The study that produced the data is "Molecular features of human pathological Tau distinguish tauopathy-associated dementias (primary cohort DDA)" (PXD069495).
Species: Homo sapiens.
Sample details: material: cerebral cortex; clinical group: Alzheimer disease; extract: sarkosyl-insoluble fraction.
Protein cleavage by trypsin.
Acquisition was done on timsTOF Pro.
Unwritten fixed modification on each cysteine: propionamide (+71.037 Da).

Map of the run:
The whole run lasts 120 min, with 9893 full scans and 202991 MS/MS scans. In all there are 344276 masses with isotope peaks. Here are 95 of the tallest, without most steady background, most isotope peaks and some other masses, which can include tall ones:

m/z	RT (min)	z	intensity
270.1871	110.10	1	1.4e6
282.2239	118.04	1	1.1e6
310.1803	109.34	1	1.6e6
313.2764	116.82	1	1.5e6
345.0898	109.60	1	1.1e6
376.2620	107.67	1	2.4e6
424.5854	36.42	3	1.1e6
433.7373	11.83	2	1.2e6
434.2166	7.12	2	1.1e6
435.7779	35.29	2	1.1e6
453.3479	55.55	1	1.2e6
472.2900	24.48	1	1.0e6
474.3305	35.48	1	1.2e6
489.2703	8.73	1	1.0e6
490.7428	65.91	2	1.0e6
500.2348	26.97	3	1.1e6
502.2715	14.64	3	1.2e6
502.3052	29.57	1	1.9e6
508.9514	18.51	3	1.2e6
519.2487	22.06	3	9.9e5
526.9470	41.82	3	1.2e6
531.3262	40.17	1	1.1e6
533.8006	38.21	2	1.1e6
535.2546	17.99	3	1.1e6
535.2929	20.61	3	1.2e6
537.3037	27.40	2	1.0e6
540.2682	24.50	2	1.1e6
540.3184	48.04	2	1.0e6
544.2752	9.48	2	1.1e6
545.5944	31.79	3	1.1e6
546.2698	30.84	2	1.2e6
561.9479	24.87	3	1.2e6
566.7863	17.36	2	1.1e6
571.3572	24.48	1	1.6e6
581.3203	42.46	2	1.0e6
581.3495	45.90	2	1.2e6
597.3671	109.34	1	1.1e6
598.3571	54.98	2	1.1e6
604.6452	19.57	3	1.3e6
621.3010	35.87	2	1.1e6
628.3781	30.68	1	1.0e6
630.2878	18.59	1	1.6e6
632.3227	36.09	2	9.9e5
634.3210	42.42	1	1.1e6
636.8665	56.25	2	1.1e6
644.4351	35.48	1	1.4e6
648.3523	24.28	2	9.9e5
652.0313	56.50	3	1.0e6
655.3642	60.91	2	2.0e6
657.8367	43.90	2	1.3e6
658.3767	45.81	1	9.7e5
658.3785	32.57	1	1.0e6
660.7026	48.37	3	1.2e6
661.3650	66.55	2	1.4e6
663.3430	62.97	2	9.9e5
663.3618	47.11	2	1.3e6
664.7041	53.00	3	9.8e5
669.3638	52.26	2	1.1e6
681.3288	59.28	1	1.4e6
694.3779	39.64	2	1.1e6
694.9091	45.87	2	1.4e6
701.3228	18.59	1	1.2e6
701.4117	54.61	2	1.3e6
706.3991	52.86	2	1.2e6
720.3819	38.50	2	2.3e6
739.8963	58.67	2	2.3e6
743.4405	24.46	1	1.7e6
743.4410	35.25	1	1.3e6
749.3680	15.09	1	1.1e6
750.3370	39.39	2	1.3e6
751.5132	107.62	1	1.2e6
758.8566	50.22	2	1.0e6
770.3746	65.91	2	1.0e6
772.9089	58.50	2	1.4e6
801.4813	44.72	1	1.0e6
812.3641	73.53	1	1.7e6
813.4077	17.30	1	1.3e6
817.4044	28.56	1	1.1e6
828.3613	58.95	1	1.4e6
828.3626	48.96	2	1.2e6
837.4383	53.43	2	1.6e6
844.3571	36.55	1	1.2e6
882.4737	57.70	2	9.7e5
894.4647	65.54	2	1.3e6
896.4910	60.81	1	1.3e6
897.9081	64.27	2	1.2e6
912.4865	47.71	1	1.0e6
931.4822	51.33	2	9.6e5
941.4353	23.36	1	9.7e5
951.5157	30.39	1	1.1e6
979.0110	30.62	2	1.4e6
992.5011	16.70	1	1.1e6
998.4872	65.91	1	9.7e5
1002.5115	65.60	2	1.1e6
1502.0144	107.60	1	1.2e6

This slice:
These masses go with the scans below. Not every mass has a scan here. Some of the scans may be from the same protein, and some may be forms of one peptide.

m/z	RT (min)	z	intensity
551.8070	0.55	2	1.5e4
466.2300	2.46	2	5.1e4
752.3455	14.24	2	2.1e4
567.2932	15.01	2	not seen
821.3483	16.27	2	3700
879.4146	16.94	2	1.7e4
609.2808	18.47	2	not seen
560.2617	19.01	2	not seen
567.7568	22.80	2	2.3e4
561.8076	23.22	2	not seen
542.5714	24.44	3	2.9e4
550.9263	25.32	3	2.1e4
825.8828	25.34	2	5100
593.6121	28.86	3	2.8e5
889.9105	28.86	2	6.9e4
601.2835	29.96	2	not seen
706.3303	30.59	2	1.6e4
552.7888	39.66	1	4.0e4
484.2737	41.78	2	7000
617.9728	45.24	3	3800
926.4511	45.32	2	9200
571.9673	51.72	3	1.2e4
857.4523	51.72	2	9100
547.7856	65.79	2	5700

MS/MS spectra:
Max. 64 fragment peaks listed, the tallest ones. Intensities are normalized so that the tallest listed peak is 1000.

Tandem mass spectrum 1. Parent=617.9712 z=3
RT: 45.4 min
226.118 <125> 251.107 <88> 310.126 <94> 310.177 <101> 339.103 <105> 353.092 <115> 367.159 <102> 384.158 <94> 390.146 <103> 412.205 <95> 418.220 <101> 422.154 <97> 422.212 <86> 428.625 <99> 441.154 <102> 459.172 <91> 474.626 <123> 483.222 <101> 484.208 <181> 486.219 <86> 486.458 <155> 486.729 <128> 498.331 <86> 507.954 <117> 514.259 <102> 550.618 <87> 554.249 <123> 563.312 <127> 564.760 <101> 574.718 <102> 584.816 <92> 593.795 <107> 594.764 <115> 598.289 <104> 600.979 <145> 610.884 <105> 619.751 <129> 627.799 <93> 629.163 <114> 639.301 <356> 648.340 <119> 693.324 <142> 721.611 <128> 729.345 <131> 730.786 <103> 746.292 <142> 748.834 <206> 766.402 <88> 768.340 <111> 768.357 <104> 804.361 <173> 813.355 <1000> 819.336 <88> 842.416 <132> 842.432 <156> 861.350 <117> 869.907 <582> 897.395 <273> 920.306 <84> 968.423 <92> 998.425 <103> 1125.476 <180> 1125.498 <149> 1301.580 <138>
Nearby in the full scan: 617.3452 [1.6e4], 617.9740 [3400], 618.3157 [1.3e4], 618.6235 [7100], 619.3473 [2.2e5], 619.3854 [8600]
Candidate: ILENEKDLEEAEEYK
Assignment confidence: 99%
Annotated peaks: 310.177: y(2), 422.154: internal EEY, 459.172: internal EEAE, 486.219: internal LENE, 554.249: y(9)-H2O^2+, 598.289: b(10)-H2O^2+, 639.301: y(5), 748.834: y(12)^2+, 768.340: y(6), 804.361: y(13)-H2O^2+, 813.355: y(13)^2+, 842.432: b(7), 869.907: y(14)^2+, 897.395: y(7), 1125.498: y(9)

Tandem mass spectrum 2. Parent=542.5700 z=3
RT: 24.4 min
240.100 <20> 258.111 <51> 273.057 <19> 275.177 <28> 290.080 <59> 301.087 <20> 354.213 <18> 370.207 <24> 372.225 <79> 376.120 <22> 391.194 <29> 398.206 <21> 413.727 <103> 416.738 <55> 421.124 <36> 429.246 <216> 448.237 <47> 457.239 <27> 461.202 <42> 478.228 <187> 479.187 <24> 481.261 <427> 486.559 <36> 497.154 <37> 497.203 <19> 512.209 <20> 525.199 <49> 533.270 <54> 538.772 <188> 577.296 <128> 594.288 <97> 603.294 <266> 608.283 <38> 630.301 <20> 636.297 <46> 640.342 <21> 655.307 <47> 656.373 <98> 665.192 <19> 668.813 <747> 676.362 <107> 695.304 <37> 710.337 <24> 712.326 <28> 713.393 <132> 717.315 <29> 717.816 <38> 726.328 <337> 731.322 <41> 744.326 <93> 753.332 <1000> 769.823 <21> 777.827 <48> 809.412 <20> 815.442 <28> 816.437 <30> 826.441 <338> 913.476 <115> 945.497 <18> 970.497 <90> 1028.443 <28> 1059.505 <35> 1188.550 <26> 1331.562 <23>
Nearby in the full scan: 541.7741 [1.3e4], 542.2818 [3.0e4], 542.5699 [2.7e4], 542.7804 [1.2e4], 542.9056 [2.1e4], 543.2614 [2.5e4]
Candidate: CDMEDERVVSSER
Assignment confidence: 99%
Annotated peaks: 290.080: b(2), 376.120: internal DME, 391.194: y(3), 416.738: y(7)^2+, 421.124: b(3), 461.202: y(4)-NH3, 478.228: y(4), 481.261: y(8)^2+, 525.199: b(8)^2+, 538.772: y(9)^2+, 577.296: y(5), 594.288: y(10)-H2O^2+, 603.294: y(10)^2+, 665.192: b(5), 668.813: y(11)^2+, 676.362: y(6), 717.315: y(12)-H2O^2+, 717.816: y(12)-NH3^2+, 726.328: y(12)^2+, 815.442: y(7)-NH3, 1059.505: y(9)-NH3, 1188.550: y(10)-NH3

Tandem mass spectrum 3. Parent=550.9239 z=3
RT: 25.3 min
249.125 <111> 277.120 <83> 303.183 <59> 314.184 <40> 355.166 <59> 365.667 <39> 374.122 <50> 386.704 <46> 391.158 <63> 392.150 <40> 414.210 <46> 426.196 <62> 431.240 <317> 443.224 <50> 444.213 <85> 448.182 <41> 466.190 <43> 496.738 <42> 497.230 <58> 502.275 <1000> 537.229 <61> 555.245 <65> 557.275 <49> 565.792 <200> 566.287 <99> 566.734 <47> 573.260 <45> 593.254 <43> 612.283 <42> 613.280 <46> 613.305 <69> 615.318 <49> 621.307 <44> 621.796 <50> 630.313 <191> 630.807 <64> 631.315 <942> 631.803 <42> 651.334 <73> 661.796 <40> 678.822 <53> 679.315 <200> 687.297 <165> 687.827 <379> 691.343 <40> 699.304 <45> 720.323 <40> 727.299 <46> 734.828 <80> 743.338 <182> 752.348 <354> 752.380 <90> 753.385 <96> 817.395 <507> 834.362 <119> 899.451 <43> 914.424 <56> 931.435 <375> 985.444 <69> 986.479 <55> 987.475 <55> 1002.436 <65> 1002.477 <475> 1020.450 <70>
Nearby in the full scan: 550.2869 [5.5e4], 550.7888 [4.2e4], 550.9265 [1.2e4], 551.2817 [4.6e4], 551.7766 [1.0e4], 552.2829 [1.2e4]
Candidate: FEDEKANWEAQQR
Assignment confidence: 99%
Annotated peaks: 249.125: a(2), 277.120: b(2), 303.183: y(2), 314.184: internal KAN, 374.122: internal EDE, 392.150: b(3), 414.210: y(3)-NH3, 431.240: y(3), 443.224: internal EKAN, 444.213: internal DEKA, 502.275: y(4), 557.275: y(9)-NH3^2+, 565.792: y(9)^2+, 566.734: b(9)-NH3^2+, 613.305: y(5)-H2O, 621.307: y(10)-H2O^2+, 621.796: y(10)-NH3^2+, 630.313: y(10)^2+, 631.315: y(5), 678.822: y(11)-H2O^2+, 679.315: y(11)-NH3^2+, 687.827: y(11)^2+, 720.323: b(6), 743.338: y(12)-H2O^2+, 752.348: y(12)^2+, 817.395: y(6), 834.362: b(7), 914.424: y(7)-NH3, 931.435: y(7), 985.444: y(8)-NH3, 1002.436: b(8)-H2O, 1002.477: y(8), 1020.450: b(8)

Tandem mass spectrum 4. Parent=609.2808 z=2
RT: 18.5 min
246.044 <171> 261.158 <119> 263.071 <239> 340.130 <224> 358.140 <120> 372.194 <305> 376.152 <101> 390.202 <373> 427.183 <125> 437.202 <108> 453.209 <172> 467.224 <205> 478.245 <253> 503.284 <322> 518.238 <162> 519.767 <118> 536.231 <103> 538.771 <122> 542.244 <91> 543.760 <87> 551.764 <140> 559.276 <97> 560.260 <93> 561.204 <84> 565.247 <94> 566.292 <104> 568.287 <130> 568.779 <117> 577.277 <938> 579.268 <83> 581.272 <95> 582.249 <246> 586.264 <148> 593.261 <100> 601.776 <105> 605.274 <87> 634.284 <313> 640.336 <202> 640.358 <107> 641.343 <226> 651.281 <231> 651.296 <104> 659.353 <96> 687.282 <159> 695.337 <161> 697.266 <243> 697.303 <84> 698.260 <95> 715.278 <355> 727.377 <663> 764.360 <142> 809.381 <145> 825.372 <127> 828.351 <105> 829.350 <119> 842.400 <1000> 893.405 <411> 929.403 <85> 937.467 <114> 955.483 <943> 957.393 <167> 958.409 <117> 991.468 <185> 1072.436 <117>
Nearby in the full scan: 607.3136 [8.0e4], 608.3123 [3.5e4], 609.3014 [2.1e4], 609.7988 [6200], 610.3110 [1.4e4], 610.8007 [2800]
Candidate: DM[+15.9949]LDSHLENK
Assignment confidence: 99%
Annotated peaks: 261.158: y(2), 263.071: b(2), 358.140: b(6)^2+, 372.194: y(3)-H2O, 376.152: b(3), 390.202: y(3), 427.183: b(4)-CH4SO, 453.209: internal LDSH, 467.224: internal SHLE, 478.245: y(8)^2+, 503.284: y(4), 519.767: y(9)-CH4SO^2+, 536.231: b(9)^2+, 551.764: y(9)^2+, 577.277: precursor-CH4SO^2+, 640.336: y(5), 687.282: a(6), 697.266: b(6)-H2O, 715.278: b(6), 727.377: y(6), 764.360: b(7)-CH4SO, 825.372: y(7)-NH3, 828.351: b(7), 842.400: y(7), 893.405: b(8)-CH4SO, 929.403: a(8), 937.467: y(8)-H2O, 955.483: y(8), 957.393: b(8)

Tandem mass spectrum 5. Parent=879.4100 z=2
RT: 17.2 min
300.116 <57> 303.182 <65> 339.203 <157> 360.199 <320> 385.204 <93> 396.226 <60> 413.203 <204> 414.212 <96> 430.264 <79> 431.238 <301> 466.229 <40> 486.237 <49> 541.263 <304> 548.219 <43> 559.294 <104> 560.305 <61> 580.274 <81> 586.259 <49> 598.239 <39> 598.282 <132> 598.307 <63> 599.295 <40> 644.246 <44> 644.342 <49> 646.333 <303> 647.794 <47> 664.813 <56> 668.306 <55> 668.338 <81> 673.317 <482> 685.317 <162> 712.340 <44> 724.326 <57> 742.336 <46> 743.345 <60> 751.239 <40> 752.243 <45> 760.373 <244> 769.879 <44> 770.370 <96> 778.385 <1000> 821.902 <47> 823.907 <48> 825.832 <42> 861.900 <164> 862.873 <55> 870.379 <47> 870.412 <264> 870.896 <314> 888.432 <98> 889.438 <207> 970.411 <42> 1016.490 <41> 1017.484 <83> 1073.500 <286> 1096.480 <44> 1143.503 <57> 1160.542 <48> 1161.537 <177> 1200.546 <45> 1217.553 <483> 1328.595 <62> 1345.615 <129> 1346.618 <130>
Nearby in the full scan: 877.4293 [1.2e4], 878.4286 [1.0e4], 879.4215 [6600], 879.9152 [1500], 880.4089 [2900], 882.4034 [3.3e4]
Candidate: DSPLQGSGQQNSQAGQR
Assignment confidence: 99%
Annotated peaks: 300.116: b(3), 303.182: y(2), 339.203: internal PLQ, 360.199: y(3), 396.226: internal PLQG, 413.203: b(4), 414.212: y(4)-NH3, 431.238: y(4), 541.263: b(5), 559.294: y(5), 580.274: b(6)-H2O, 598.282: b(6), 646.333: y(6), 664.813: y(13)-NH3^2+, 673.317: y(13)^2+, 685.317: b(7), 724.326: b(8)-H2O, 742.336: b(8), 743.345: y(7)-NH3, 760.373: y(7), 769.879: y(15)-NH3^2+, 778.385: y(15)^2+, 821.902: y(16)^2+, 870.412: precursor-H2O^2+, 870.896: precursor-NH3^2+, 888.432: y(8), 1016.490: y(9), 1073.500: y(10), 1143.503: y(11)-NH3, 1160.542: y(11), 1200.546: y(12)-NH3, 1217.553: y(12), 1328.595: y(13)-NH3, 1345.615: y(13), 1346.618: y(13) isotope

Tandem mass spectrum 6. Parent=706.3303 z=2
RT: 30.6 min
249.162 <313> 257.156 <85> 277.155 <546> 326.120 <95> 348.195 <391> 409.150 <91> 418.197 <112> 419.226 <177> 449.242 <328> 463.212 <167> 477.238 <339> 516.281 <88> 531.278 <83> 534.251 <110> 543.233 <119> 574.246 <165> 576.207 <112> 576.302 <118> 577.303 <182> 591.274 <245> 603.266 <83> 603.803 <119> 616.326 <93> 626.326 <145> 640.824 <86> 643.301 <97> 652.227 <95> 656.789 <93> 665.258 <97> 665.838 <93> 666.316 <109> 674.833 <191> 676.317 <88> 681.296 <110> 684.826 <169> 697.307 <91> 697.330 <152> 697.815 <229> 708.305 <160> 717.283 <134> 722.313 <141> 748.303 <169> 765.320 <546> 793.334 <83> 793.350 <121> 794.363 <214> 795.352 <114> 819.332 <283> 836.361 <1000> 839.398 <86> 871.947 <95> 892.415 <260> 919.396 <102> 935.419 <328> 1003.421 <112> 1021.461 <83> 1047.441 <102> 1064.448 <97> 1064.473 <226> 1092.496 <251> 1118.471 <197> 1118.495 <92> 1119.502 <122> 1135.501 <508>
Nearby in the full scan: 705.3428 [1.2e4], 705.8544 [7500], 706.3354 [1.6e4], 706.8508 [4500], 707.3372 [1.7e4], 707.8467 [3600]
Candidate: YLAEVACGDDR[+0.9840]K
Assignment confidence: 70%
Annotated peaks: 249.162: a(2), 277.155: b(2), 348.195: b(3), 419.226: y(3), 449.242: a(4), 477.238: b(4), 534.251: y(4), 574.246: y(5)-NH3, 576.302: b(5), 591.274: y(5), 697.330: precursor-H2O^2+, 697.815: precursor-NH3^2+, 748.303: y(6)-NH3, 765.320: y(6), 819.332: y(7)-NH3, 836.361: y(7), 935.419: y(8), 1047.441: y(9)-NH3, 1064.473: y(9), 1118.471: y(10)-NH3, 1135.501: y(10)

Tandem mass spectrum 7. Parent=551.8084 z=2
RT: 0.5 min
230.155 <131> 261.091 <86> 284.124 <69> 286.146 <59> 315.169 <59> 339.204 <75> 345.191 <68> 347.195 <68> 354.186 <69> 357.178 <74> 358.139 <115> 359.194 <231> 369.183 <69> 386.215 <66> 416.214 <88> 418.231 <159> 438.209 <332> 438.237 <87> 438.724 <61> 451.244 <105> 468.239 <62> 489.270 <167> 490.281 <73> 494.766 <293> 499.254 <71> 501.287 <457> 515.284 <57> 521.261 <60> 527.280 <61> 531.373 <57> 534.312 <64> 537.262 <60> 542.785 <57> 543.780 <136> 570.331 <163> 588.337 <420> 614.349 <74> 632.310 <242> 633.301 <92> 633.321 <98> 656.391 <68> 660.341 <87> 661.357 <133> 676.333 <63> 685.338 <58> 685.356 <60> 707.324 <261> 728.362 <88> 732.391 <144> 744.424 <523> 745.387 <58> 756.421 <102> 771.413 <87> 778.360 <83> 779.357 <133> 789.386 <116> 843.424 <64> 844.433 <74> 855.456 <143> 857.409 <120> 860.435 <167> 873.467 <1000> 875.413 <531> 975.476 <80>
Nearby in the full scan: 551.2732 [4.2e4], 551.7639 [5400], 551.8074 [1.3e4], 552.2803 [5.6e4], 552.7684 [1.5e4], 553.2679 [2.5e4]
Candidate: LSGTVGVAAVTAG
Assignment confidence: 55%
Annotated peaks: 315.169: internal GTVG, 347.195: y(4), 359.194: b(4), 418.231: y(5), 489.270: y(6), 515.284: b(6), 570.331: y(7)-H2O, 588.337: y(7), 614.349: b(7), 744.424: y(9), 756.421: b(9)

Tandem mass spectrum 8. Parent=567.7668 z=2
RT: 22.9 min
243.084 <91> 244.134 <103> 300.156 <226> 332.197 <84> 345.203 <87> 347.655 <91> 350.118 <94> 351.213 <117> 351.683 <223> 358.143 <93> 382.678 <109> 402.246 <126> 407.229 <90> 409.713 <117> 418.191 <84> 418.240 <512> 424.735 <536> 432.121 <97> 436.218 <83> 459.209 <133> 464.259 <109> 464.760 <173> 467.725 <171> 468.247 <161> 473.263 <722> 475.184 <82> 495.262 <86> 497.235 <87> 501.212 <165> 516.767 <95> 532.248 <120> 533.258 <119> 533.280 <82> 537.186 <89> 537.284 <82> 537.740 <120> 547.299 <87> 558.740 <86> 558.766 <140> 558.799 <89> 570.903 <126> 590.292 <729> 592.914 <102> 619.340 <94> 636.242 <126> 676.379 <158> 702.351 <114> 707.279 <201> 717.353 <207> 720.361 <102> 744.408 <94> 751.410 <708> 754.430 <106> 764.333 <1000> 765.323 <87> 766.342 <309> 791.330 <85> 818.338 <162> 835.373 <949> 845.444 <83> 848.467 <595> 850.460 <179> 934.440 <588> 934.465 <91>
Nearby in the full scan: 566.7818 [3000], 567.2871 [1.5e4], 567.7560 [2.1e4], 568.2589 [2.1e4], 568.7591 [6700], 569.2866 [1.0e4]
Candidate: AEVACGDDRK
Assignment confidence: 99%
Annotated peaks: 300.156: b(3), 382.678: y(6)^2+, 418.191: y(7)^2+, 418.240: y(3), 459.209: y(8)-NH3^2+, 467.725: y(8)^2+, 532.248: y(9)^2+, 558.766: precursor-H2O^2+, 590.292: y(5), 764.333: y(6), 818.338: y(7)-NH3, 835.373: y(7), 934.440: y(8)

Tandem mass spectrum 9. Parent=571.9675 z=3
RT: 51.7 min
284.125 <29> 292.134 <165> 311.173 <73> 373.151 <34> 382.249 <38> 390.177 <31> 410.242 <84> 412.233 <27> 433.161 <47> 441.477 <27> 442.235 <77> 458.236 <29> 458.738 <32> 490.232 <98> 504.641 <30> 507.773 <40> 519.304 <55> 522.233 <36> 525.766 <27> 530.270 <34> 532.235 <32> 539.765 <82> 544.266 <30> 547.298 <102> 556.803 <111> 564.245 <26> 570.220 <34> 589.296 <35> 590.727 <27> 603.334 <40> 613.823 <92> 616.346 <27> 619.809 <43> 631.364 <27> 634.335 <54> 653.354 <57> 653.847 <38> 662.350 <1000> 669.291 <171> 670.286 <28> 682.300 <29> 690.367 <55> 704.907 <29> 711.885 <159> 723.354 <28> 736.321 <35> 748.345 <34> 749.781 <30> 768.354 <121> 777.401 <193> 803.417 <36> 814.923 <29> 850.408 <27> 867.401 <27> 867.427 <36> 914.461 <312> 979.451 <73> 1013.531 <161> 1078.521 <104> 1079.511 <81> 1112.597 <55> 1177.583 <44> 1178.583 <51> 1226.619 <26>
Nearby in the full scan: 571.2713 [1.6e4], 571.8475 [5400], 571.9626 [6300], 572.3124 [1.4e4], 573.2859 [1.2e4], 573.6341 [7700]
Candidate: SGFVPNVVHSSEEVVK
Assignment confidence: 99%
Annotated peaks: 311.173: internal VPN, 410.242: internal VPNV, 433.161: internal SSEE, 547.298: internal PNVVH, 556.803: y(10)^2+, 603.334: y(5), 613.823: y(11)^2+, 634.335: internal PNVVHS, 662.350: y(12)^2+, 690.367: y(6), 711.885: y(13)^2+, 777.401: y(7), 914.461: y(8), 1013.531: y(9), 1112.597: y(10)

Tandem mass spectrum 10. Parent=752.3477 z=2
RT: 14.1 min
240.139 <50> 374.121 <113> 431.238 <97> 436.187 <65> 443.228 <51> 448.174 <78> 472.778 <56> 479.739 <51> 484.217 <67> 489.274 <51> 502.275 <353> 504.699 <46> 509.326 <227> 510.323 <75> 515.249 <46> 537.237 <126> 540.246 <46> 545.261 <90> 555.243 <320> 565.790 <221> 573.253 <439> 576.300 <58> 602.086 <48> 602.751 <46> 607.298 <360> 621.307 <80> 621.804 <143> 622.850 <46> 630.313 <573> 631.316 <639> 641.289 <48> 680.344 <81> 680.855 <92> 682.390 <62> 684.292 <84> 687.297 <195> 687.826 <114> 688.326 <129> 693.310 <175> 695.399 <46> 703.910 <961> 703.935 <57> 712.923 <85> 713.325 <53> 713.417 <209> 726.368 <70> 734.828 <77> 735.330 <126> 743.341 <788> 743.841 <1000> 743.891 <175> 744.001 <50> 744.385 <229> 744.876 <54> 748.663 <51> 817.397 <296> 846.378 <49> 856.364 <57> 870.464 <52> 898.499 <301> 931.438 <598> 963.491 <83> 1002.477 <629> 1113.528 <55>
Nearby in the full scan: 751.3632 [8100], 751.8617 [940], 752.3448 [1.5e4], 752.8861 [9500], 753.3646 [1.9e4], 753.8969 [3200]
Against scan 3, this peptide measures about 147.07 Da lighter. Shared peaks include scan 3's y(4), y(5), y(6), y(7), y(8), y(9)^2+, y(10)^2+ and y(11)^2+. Shifted by that mass: that scan's b(6) to 573.253 (b(5) here), b(7) to 687.297 (b(6) here).
Candidate: EDEKANWEAQQR
Assignment confidence: 99%
Annotated peaks: 374.121: b(3), 431.238: y(3), 443.228: internal EKAN, 502.275: y(4), 537.237: b(9)^2+, 545.261: a(5), 555.243: b(5)-H2O, 565.790: y(9)^2+, 573.253: b(5), 621.307: y(10)-H2O^2+, 621.804: y(10)-NH3^2+, 630.313: y(10)^2+, 631.316: y(5), 687.297: b(6), 687.826: y(11)^2+, 688.326: y(11)^2+ isotope, 743.341: precursor-H2O^2+, 743.841: precursor-H2O^2+ isotope, 817.397: y(6), 931.438: y(7), 1002.477: y(8)

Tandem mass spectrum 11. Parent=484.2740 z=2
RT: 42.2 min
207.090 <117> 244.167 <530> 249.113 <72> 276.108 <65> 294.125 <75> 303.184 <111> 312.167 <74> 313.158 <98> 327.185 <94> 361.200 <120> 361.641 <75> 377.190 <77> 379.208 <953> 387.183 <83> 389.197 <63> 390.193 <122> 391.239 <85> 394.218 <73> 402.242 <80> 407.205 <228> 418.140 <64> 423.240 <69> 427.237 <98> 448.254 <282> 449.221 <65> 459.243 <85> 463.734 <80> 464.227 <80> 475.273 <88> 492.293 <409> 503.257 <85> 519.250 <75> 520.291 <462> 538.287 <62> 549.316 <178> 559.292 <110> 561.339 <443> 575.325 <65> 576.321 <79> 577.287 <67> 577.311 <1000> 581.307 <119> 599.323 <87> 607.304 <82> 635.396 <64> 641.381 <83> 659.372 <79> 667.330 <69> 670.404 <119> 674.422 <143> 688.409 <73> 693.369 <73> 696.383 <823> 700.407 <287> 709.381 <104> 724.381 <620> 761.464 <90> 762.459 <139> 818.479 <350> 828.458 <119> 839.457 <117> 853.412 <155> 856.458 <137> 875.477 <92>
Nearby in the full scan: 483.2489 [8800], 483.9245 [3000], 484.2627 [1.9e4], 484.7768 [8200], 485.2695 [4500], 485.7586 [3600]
Candidate: no reliable match

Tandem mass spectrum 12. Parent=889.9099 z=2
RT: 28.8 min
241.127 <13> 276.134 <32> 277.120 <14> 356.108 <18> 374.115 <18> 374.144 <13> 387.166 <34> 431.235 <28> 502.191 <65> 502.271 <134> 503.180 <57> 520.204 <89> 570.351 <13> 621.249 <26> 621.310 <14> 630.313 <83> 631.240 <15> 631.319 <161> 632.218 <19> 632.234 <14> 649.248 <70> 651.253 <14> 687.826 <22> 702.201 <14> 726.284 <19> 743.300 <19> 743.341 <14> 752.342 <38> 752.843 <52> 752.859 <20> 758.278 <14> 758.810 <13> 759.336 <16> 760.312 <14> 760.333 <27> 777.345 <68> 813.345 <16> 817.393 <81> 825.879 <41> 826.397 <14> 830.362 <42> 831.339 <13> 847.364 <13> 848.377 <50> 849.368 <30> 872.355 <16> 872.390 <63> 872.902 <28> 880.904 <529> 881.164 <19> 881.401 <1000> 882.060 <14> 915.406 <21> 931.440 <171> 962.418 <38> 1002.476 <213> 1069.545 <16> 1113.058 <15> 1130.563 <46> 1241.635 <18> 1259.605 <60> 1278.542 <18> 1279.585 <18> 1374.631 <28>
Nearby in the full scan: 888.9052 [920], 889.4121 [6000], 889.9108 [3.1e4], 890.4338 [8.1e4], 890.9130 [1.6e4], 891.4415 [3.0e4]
Relative to scan 3, this peptide measures about 128.06 Da heavier. The peaks in common include scan 3's y(4), y(5), y(6), y(7), y(8), y(10)^2+, y(11)^2+ and y(12)^2+. Moved by the same mass: scan 3's b(3) to 520.204 (b(4) here), b(6) to 848.377 (b(7) here), b(7) to 962.418 (b(8) here).
Candidate: QFEDEKANWEAQQR
Assignment confidence: 99%
Annotated peaks: 276.134: b(2), 277.120: internal FE, 387.166: b(3)-H2O, 431.235: y(3), 502.191: b(4)-H2O, 502.271: y(4), 503.180: b(4)-NH3, 520.204: b(4), 621.249: a(5), 621.310: y(10)-H2O^2+, 630.313: y(10)^2+, 631.240: b(5)-H2O, 631.319: y(5), 632.218: b(5)-NH3, 649.248: b(5), 687.826: y(11)^2+, 743.341: y(12)-H2O^2+, 752.342: y(12)^2+, 752.843: y(12)^2+ isotope, 759.336: b(6)-H2O, 760.312: b(6)-NH3, 777.345: b(6), 817.393: y(6), 825.879: y(13)^2+, 830.362: b(7)-H2O, 831.339: b(7)-NH3, 848.377: b(7), 880.904: precursor-H2O^2+, 881.401: precursor-NH3^2+, 931.440: y(7), 962.418: b(8), 1002.476: y(8), 1130.563: y(9), 1259.605: y(10), 1374.631: y(11)

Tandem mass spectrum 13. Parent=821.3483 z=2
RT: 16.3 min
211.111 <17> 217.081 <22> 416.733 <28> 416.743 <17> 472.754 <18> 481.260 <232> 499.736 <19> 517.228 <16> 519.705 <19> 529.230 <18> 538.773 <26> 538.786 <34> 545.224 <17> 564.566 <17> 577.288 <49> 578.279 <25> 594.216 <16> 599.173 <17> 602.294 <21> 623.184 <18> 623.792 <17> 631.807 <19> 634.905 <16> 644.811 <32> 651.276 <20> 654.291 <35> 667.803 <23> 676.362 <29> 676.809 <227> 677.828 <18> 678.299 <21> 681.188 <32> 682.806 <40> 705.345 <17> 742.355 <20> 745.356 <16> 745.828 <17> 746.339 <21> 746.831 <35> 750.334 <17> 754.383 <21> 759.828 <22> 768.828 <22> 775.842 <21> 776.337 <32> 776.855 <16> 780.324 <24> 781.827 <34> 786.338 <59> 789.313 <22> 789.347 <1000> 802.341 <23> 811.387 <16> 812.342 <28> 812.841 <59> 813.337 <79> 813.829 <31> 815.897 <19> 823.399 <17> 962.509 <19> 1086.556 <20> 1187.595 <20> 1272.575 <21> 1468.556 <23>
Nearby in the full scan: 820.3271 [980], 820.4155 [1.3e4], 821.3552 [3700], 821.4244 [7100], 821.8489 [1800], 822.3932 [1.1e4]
Compared with scan 2, the neutral mass is about 15.99 Da heavier. Recurring here: that scan's y(5), y(6), y(7)^2+, y(8)^2+ and y(9)^2+. Moved by the same mass, divided by the ion's charge: that scan's b(5) to 681.188, y(11)^2+ to 676.809.
Candidate: CDM[+15.9949]EDERVVSSER
Assignment confidence: 99%
Annotated peaks: 416.733: y(7)^2+, 481.260: y(8)^2+, 538.773: y(9)^2+, 577.288: y(5), 644.811: y(11)-CH4SO^2+, 667.803: y(11)-H2O^2+, 676.362: y(6), 676.809: y(11)^2+, 681.188: b(5), 789.347: precursor-CH4SO^2+, 812.342: precursor-H2O^2+, 812.841: precursor-NH3^2+, 813.337: precursor-NH3^2+ isotope

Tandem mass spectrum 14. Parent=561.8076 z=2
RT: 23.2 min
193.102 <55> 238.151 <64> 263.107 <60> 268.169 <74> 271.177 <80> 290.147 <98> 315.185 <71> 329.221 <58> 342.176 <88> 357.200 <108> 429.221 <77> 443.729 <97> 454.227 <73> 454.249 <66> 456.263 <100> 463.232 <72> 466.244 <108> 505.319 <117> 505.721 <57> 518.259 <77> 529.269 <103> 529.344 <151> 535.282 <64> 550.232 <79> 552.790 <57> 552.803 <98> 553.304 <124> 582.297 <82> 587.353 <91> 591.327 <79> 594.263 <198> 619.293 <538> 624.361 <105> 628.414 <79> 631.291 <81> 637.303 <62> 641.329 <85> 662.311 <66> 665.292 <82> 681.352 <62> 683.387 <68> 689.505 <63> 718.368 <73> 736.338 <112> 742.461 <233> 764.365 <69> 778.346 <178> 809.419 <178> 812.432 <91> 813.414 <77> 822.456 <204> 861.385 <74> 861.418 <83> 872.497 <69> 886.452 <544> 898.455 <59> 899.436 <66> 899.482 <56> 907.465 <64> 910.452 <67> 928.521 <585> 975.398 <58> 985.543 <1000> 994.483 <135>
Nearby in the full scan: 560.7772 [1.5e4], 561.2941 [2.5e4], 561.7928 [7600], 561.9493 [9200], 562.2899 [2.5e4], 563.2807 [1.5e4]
Candidate: HGGENVAAVLR
Assignment confidence: 99%
Annotated peaks: 271.177: y(2)-NH3, 529.344: y(5), 552.803: precursor-H2O^2+, 553.304: precursor-H2O^2+ isotope, 594.263: b(6), 628.414: y(6), 736.338: b(8), 742.461: y(7), 928.521: y(9), 985.543: y(10)

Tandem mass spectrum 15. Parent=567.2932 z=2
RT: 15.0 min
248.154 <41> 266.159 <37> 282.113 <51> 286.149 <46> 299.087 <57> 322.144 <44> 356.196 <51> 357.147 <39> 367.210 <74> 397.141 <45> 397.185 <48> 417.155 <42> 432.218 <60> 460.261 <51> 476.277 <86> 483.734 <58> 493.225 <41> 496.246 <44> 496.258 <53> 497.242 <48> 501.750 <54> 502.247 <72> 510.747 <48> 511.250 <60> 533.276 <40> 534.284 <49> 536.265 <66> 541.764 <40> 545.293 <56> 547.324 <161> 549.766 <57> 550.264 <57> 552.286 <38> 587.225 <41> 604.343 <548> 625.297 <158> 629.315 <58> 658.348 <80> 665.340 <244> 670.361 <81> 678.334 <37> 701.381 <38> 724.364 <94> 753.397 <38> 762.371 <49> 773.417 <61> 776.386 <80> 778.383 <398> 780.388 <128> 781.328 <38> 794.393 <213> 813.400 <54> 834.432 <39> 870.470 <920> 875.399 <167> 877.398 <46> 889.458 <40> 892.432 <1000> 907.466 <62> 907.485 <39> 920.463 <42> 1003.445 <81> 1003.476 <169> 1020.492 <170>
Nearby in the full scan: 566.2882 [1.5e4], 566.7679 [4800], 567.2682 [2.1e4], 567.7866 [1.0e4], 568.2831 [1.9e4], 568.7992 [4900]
Candidate: IQNCGASTIR
Assignment confidence: 99%
Annotated peaks: 356.196: b(3), 417.155: internal QNC, 476.277: y(4), 501.750: y(9)-H2O^2+, 510.747: y(9)^2+, 511.250: y(9)^2+ isotope, 547.324: y(5), 604.343: y(6), 778.383: y(7), 875.399: y(8)-NH3, 892.432: y(8), 1003.476: y(9)-NH3, 1020.492: y(9)

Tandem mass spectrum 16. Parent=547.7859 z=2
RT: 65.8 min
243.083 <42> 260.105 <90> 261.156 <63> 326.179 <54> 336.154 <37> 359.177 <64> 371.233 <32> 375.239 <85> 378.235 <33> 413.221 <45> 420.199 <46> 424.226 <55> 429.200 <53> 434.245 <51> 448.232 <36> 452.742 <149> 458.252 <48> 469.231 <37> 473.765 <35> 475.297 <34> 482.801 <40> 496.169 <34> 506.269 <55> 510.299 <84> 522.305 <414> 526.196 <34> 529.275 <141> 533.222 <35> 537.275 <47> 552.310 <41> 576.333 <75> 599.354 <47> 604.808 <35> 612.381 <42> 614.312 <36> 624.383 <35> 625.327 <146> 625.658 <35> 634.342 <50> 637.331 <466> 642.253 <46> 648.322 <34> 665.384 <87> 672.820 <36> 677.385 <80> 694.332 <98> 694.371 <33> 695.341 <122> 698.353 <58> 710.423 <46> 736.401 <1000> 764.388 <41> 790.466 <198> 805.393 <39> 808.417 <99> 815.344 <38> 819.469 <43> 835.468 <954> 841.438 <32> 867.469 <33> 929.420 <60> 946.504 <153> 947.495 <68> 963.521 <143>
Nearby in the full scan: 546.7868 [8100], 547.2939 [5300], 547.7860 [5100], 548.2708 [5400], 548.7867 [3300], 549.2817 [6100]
Candidate: MQVVDFLSR
Assignment confidence: 99%
Annotated peaks: 243.083: b(2)-NH3, 260.105: b(2), 359.177: b(3), 375.239: y(3), 458.252: b(4), 522.305: y(4), 637.331: y(5), 736.401: y(6), 835.468: y(7), 946.504: y(8)-NH3, 963.521: y(8)

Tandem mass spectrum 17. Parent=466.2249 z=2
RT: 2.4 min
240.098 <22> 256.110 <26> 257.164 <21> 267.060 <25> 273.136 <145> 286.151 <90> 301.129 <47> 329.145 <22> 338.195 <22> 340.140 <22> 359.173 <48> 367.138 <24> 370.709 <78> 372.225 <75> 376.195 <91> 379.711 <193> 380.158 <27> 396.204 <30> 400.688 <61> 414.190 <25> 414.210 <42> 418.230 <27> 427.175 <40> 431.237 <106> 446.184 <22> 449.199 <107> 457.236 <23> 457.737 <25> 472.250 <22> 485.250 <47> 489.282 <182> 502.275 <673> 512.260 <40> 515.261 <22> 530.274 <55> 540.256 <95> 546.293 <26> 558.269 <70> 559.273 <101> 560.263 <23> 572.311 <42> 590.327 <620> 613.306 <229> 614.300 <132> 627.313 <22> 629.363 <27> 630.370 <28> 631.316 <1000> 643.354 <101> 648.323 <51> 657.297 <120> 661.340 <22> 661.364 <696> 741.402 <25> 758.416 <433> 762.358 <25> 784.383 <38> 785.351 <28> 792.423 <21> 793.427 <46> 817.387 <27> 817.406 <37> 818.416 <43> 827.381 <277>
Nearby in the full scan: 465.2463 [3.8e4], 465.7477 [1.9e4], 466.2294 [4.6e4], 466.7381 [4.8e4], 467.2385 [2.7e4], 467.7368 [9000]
Against scan 10, this peptide measures about 572.25 Da lighter. Shared peaks include that scan's y(3), y(4), y(5) and y(6).
Candidate: NWEAQQR
Assignment confidence: 95%
Annotated peaks: 273.136: a(2), 286.151: y(2)-NH3, 301.129: b(2), 329.145: internal EAQ, 400.688: y(6)-NH3^2+, 414.210: y(3)-NH3, 431.237: y(3), 485.250: y(4)-NH3, 502.275: y(4), 613.306: y(5)-H2O, 631.316: y(5), 817.387: y(6)

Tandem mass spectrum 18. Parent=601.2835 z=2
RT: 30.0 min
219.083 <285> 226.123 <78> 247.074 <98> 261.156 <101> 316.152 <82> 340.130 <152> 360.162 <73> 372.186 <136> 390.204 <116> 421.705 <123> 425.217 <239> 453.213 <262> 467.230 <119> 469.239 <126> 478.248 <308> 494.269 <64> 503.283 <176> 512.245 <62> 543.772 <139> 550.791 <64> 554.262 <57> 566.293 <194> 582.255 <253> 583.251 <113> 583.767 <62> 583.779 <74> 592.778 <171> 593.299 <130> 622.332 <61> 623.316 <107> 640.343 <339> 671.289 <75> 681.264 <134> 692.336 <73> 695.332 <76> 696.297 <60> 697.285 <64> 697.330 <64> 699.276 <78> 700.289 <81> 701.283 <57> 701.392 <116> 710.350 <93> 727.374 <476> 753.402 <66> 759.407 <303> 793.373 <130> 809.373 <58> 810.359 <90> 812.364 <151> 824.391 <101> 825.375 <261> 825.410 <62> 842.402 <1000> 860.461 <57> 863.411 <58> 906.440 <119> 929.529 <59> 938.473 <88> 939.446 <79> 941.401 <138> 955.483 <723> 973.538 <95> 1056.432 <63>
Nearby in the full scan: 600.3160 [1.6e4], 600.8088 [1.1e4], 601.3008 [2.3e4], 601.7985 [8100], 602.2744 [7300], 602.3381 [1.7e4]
Against scan 4, the neutral mass is about 15.99 Da lighter. Recurring here: scan 4's y(2), y(3), y(4), y(5), y(6), y(7), y(8) and y(8)^2+. Shifted by that mass: that scan's b(2) to 247.074, b(3) to 360.162, b(6) to 699.276, b(7) to 812.364, b(8) to 941.401.
Candidate: DMLDSHLENK
Assignment confidence: 99%
Annotated peaks: 219.083: a(2), 247.074: b(2), 261.156: y(2), 316.152: internal LDS, 360.162: b(3), 372.186: y(3)-H2O, 390.204: y(3), 421.705: y(7)^2+, 453.213: internal LDSH, 469.239: y(8)-H2O^2+, 478.248: y(8)^2+, 503.283: y(4), 543.772: y(9)^2+, 592.778: precursor-NH3^2+, 622.332: y(5)-H2O, 623.316: y(5)-NH3, 640.343: y(5), 681.264: b(6)-H2O, 699.276: b(6), 710.350: y(6)-NH3, 727.374: y(6), 812.364: b(7), 824.391: y(7)-H2O, 825.375: y(7)-NH3, 842.402: y(7), 938.473: y(8)-NH3, 941.401: b(8), 955.483: y(8)

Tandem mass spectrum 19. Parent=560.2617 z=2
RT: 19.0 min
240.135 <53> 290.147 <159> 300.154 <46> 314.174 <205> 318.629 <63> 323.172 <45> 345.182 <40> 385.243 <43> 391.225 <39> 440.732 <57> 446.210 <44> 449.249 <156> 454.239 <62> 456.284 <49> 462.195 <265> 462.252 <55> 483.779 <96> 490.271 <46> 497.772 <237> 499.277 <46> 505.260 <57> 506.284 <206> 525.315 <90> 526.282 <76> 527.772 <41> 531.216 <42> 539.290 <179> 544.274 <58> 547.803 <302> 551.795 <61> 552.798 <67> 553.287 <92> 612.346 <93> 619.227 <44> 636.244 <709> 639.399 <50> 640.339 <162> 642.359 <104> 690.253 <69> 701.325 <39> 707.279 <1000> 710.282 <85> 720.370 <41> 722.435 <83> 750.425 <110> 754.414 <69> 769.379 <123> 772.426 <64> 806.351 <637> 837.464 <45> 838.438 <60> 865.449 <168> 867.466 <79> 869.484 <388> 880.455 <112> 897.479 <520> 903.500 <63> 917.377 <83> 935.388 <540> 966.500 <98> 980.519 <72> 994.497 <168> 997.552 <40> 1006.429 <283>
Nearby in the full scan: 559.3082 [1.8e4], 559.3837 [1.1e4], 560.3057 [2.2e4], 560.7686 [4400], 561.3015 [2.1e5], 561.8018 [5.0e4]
Candidate: LAEVACGDDR
Assignment confidence: 99%
Annotated peaks: 290.147: y(2), 314.174: b(3), 318.629: y(5)^2+, 462.195: y(4), 636.244: y(5), 690.253: y(6)-NH3, 707.279: y(6), 806.351: y(7), 917.377: y(8)-H2O, 935.388: y(8), 1006.429: y(9)

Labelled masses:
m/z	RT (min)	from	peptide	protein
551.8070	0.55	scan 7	LSGTVGVAAVTAG (uncertain)	ILVBL, if the peptide is right
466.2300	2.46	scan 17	NWEAQQR	SEPTIN7
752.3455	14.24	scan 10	EDEKANWEAQQR	SEPTIN7
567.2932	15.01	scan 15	IQNCGASTIR	CCT3
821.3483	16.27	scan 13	CDM[+15.9949]EDERVVSSER	RAB3A
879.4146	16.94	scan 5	DSPLQGSGQQNSQAGQR	MAP4K4
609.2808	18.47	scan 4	DM[+15.9949]LDSHLENK	NIF3L1
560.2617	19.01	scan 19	LAEVACGDDR	YWHAQ
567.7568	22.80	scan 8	AEVACGDDRK	YWHAQ
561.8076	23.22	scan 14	HGGENVAAVLR	ILVBL
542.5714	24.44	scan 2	CDMEDERVVSSER	RAB3A
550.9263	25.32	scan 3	FEDEKANWEAQQR	SEPTIN7
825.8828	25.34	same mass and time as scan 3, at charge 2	FEDEKANWEAQQR	SEPTIN7
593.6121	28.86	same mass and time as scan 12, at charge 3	QFEDEKANWEAQQR	SEPTIN7
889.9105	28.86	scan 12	QFEDEKANWEAQQR	SEPTIN7
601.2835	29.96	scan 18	DMLDSHLENK	NIF3L1
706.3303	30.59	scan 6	YLAEVACGDDR[+0.9840]K (uncertain)	YWHAQ, if the peptide is right
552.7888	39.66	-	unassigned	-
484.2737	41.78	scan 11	unassigned	-
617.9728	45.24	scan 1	ILENEKDLEEAEEYK	TBCA
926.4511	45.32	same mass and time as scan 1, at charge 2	ILENEKDLEEAEEYK	TBCA
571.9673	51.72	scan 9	SGFVPNVVHSSEEVVK	RAB39B
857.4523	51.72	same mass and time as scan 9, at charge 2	SGFVPNVVHSSEEVVK	RAB39B
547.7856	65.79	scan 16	MQVVDFLSR	NIF3L1

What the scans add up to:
- Scans 3, 10, 12 and 17: 4 peptides of Septin-7 (SEPTIN7, Q16181). These scans cover residues 403-416 of its 437 residues.
- Scans 4, 16 and 18: 2 peptides of NIF3-like protein 1 (NIF3L1, Q9GZT8). These scans cover residues 219-227 and 352-361 of its 377 residues.
- Scans 8 and 19: 2 peptides of 14-3-3 protein theta (YWHAQ, P27348). These scans cover residues 129-139 of its 245 residues. Scan 6 may belong here too.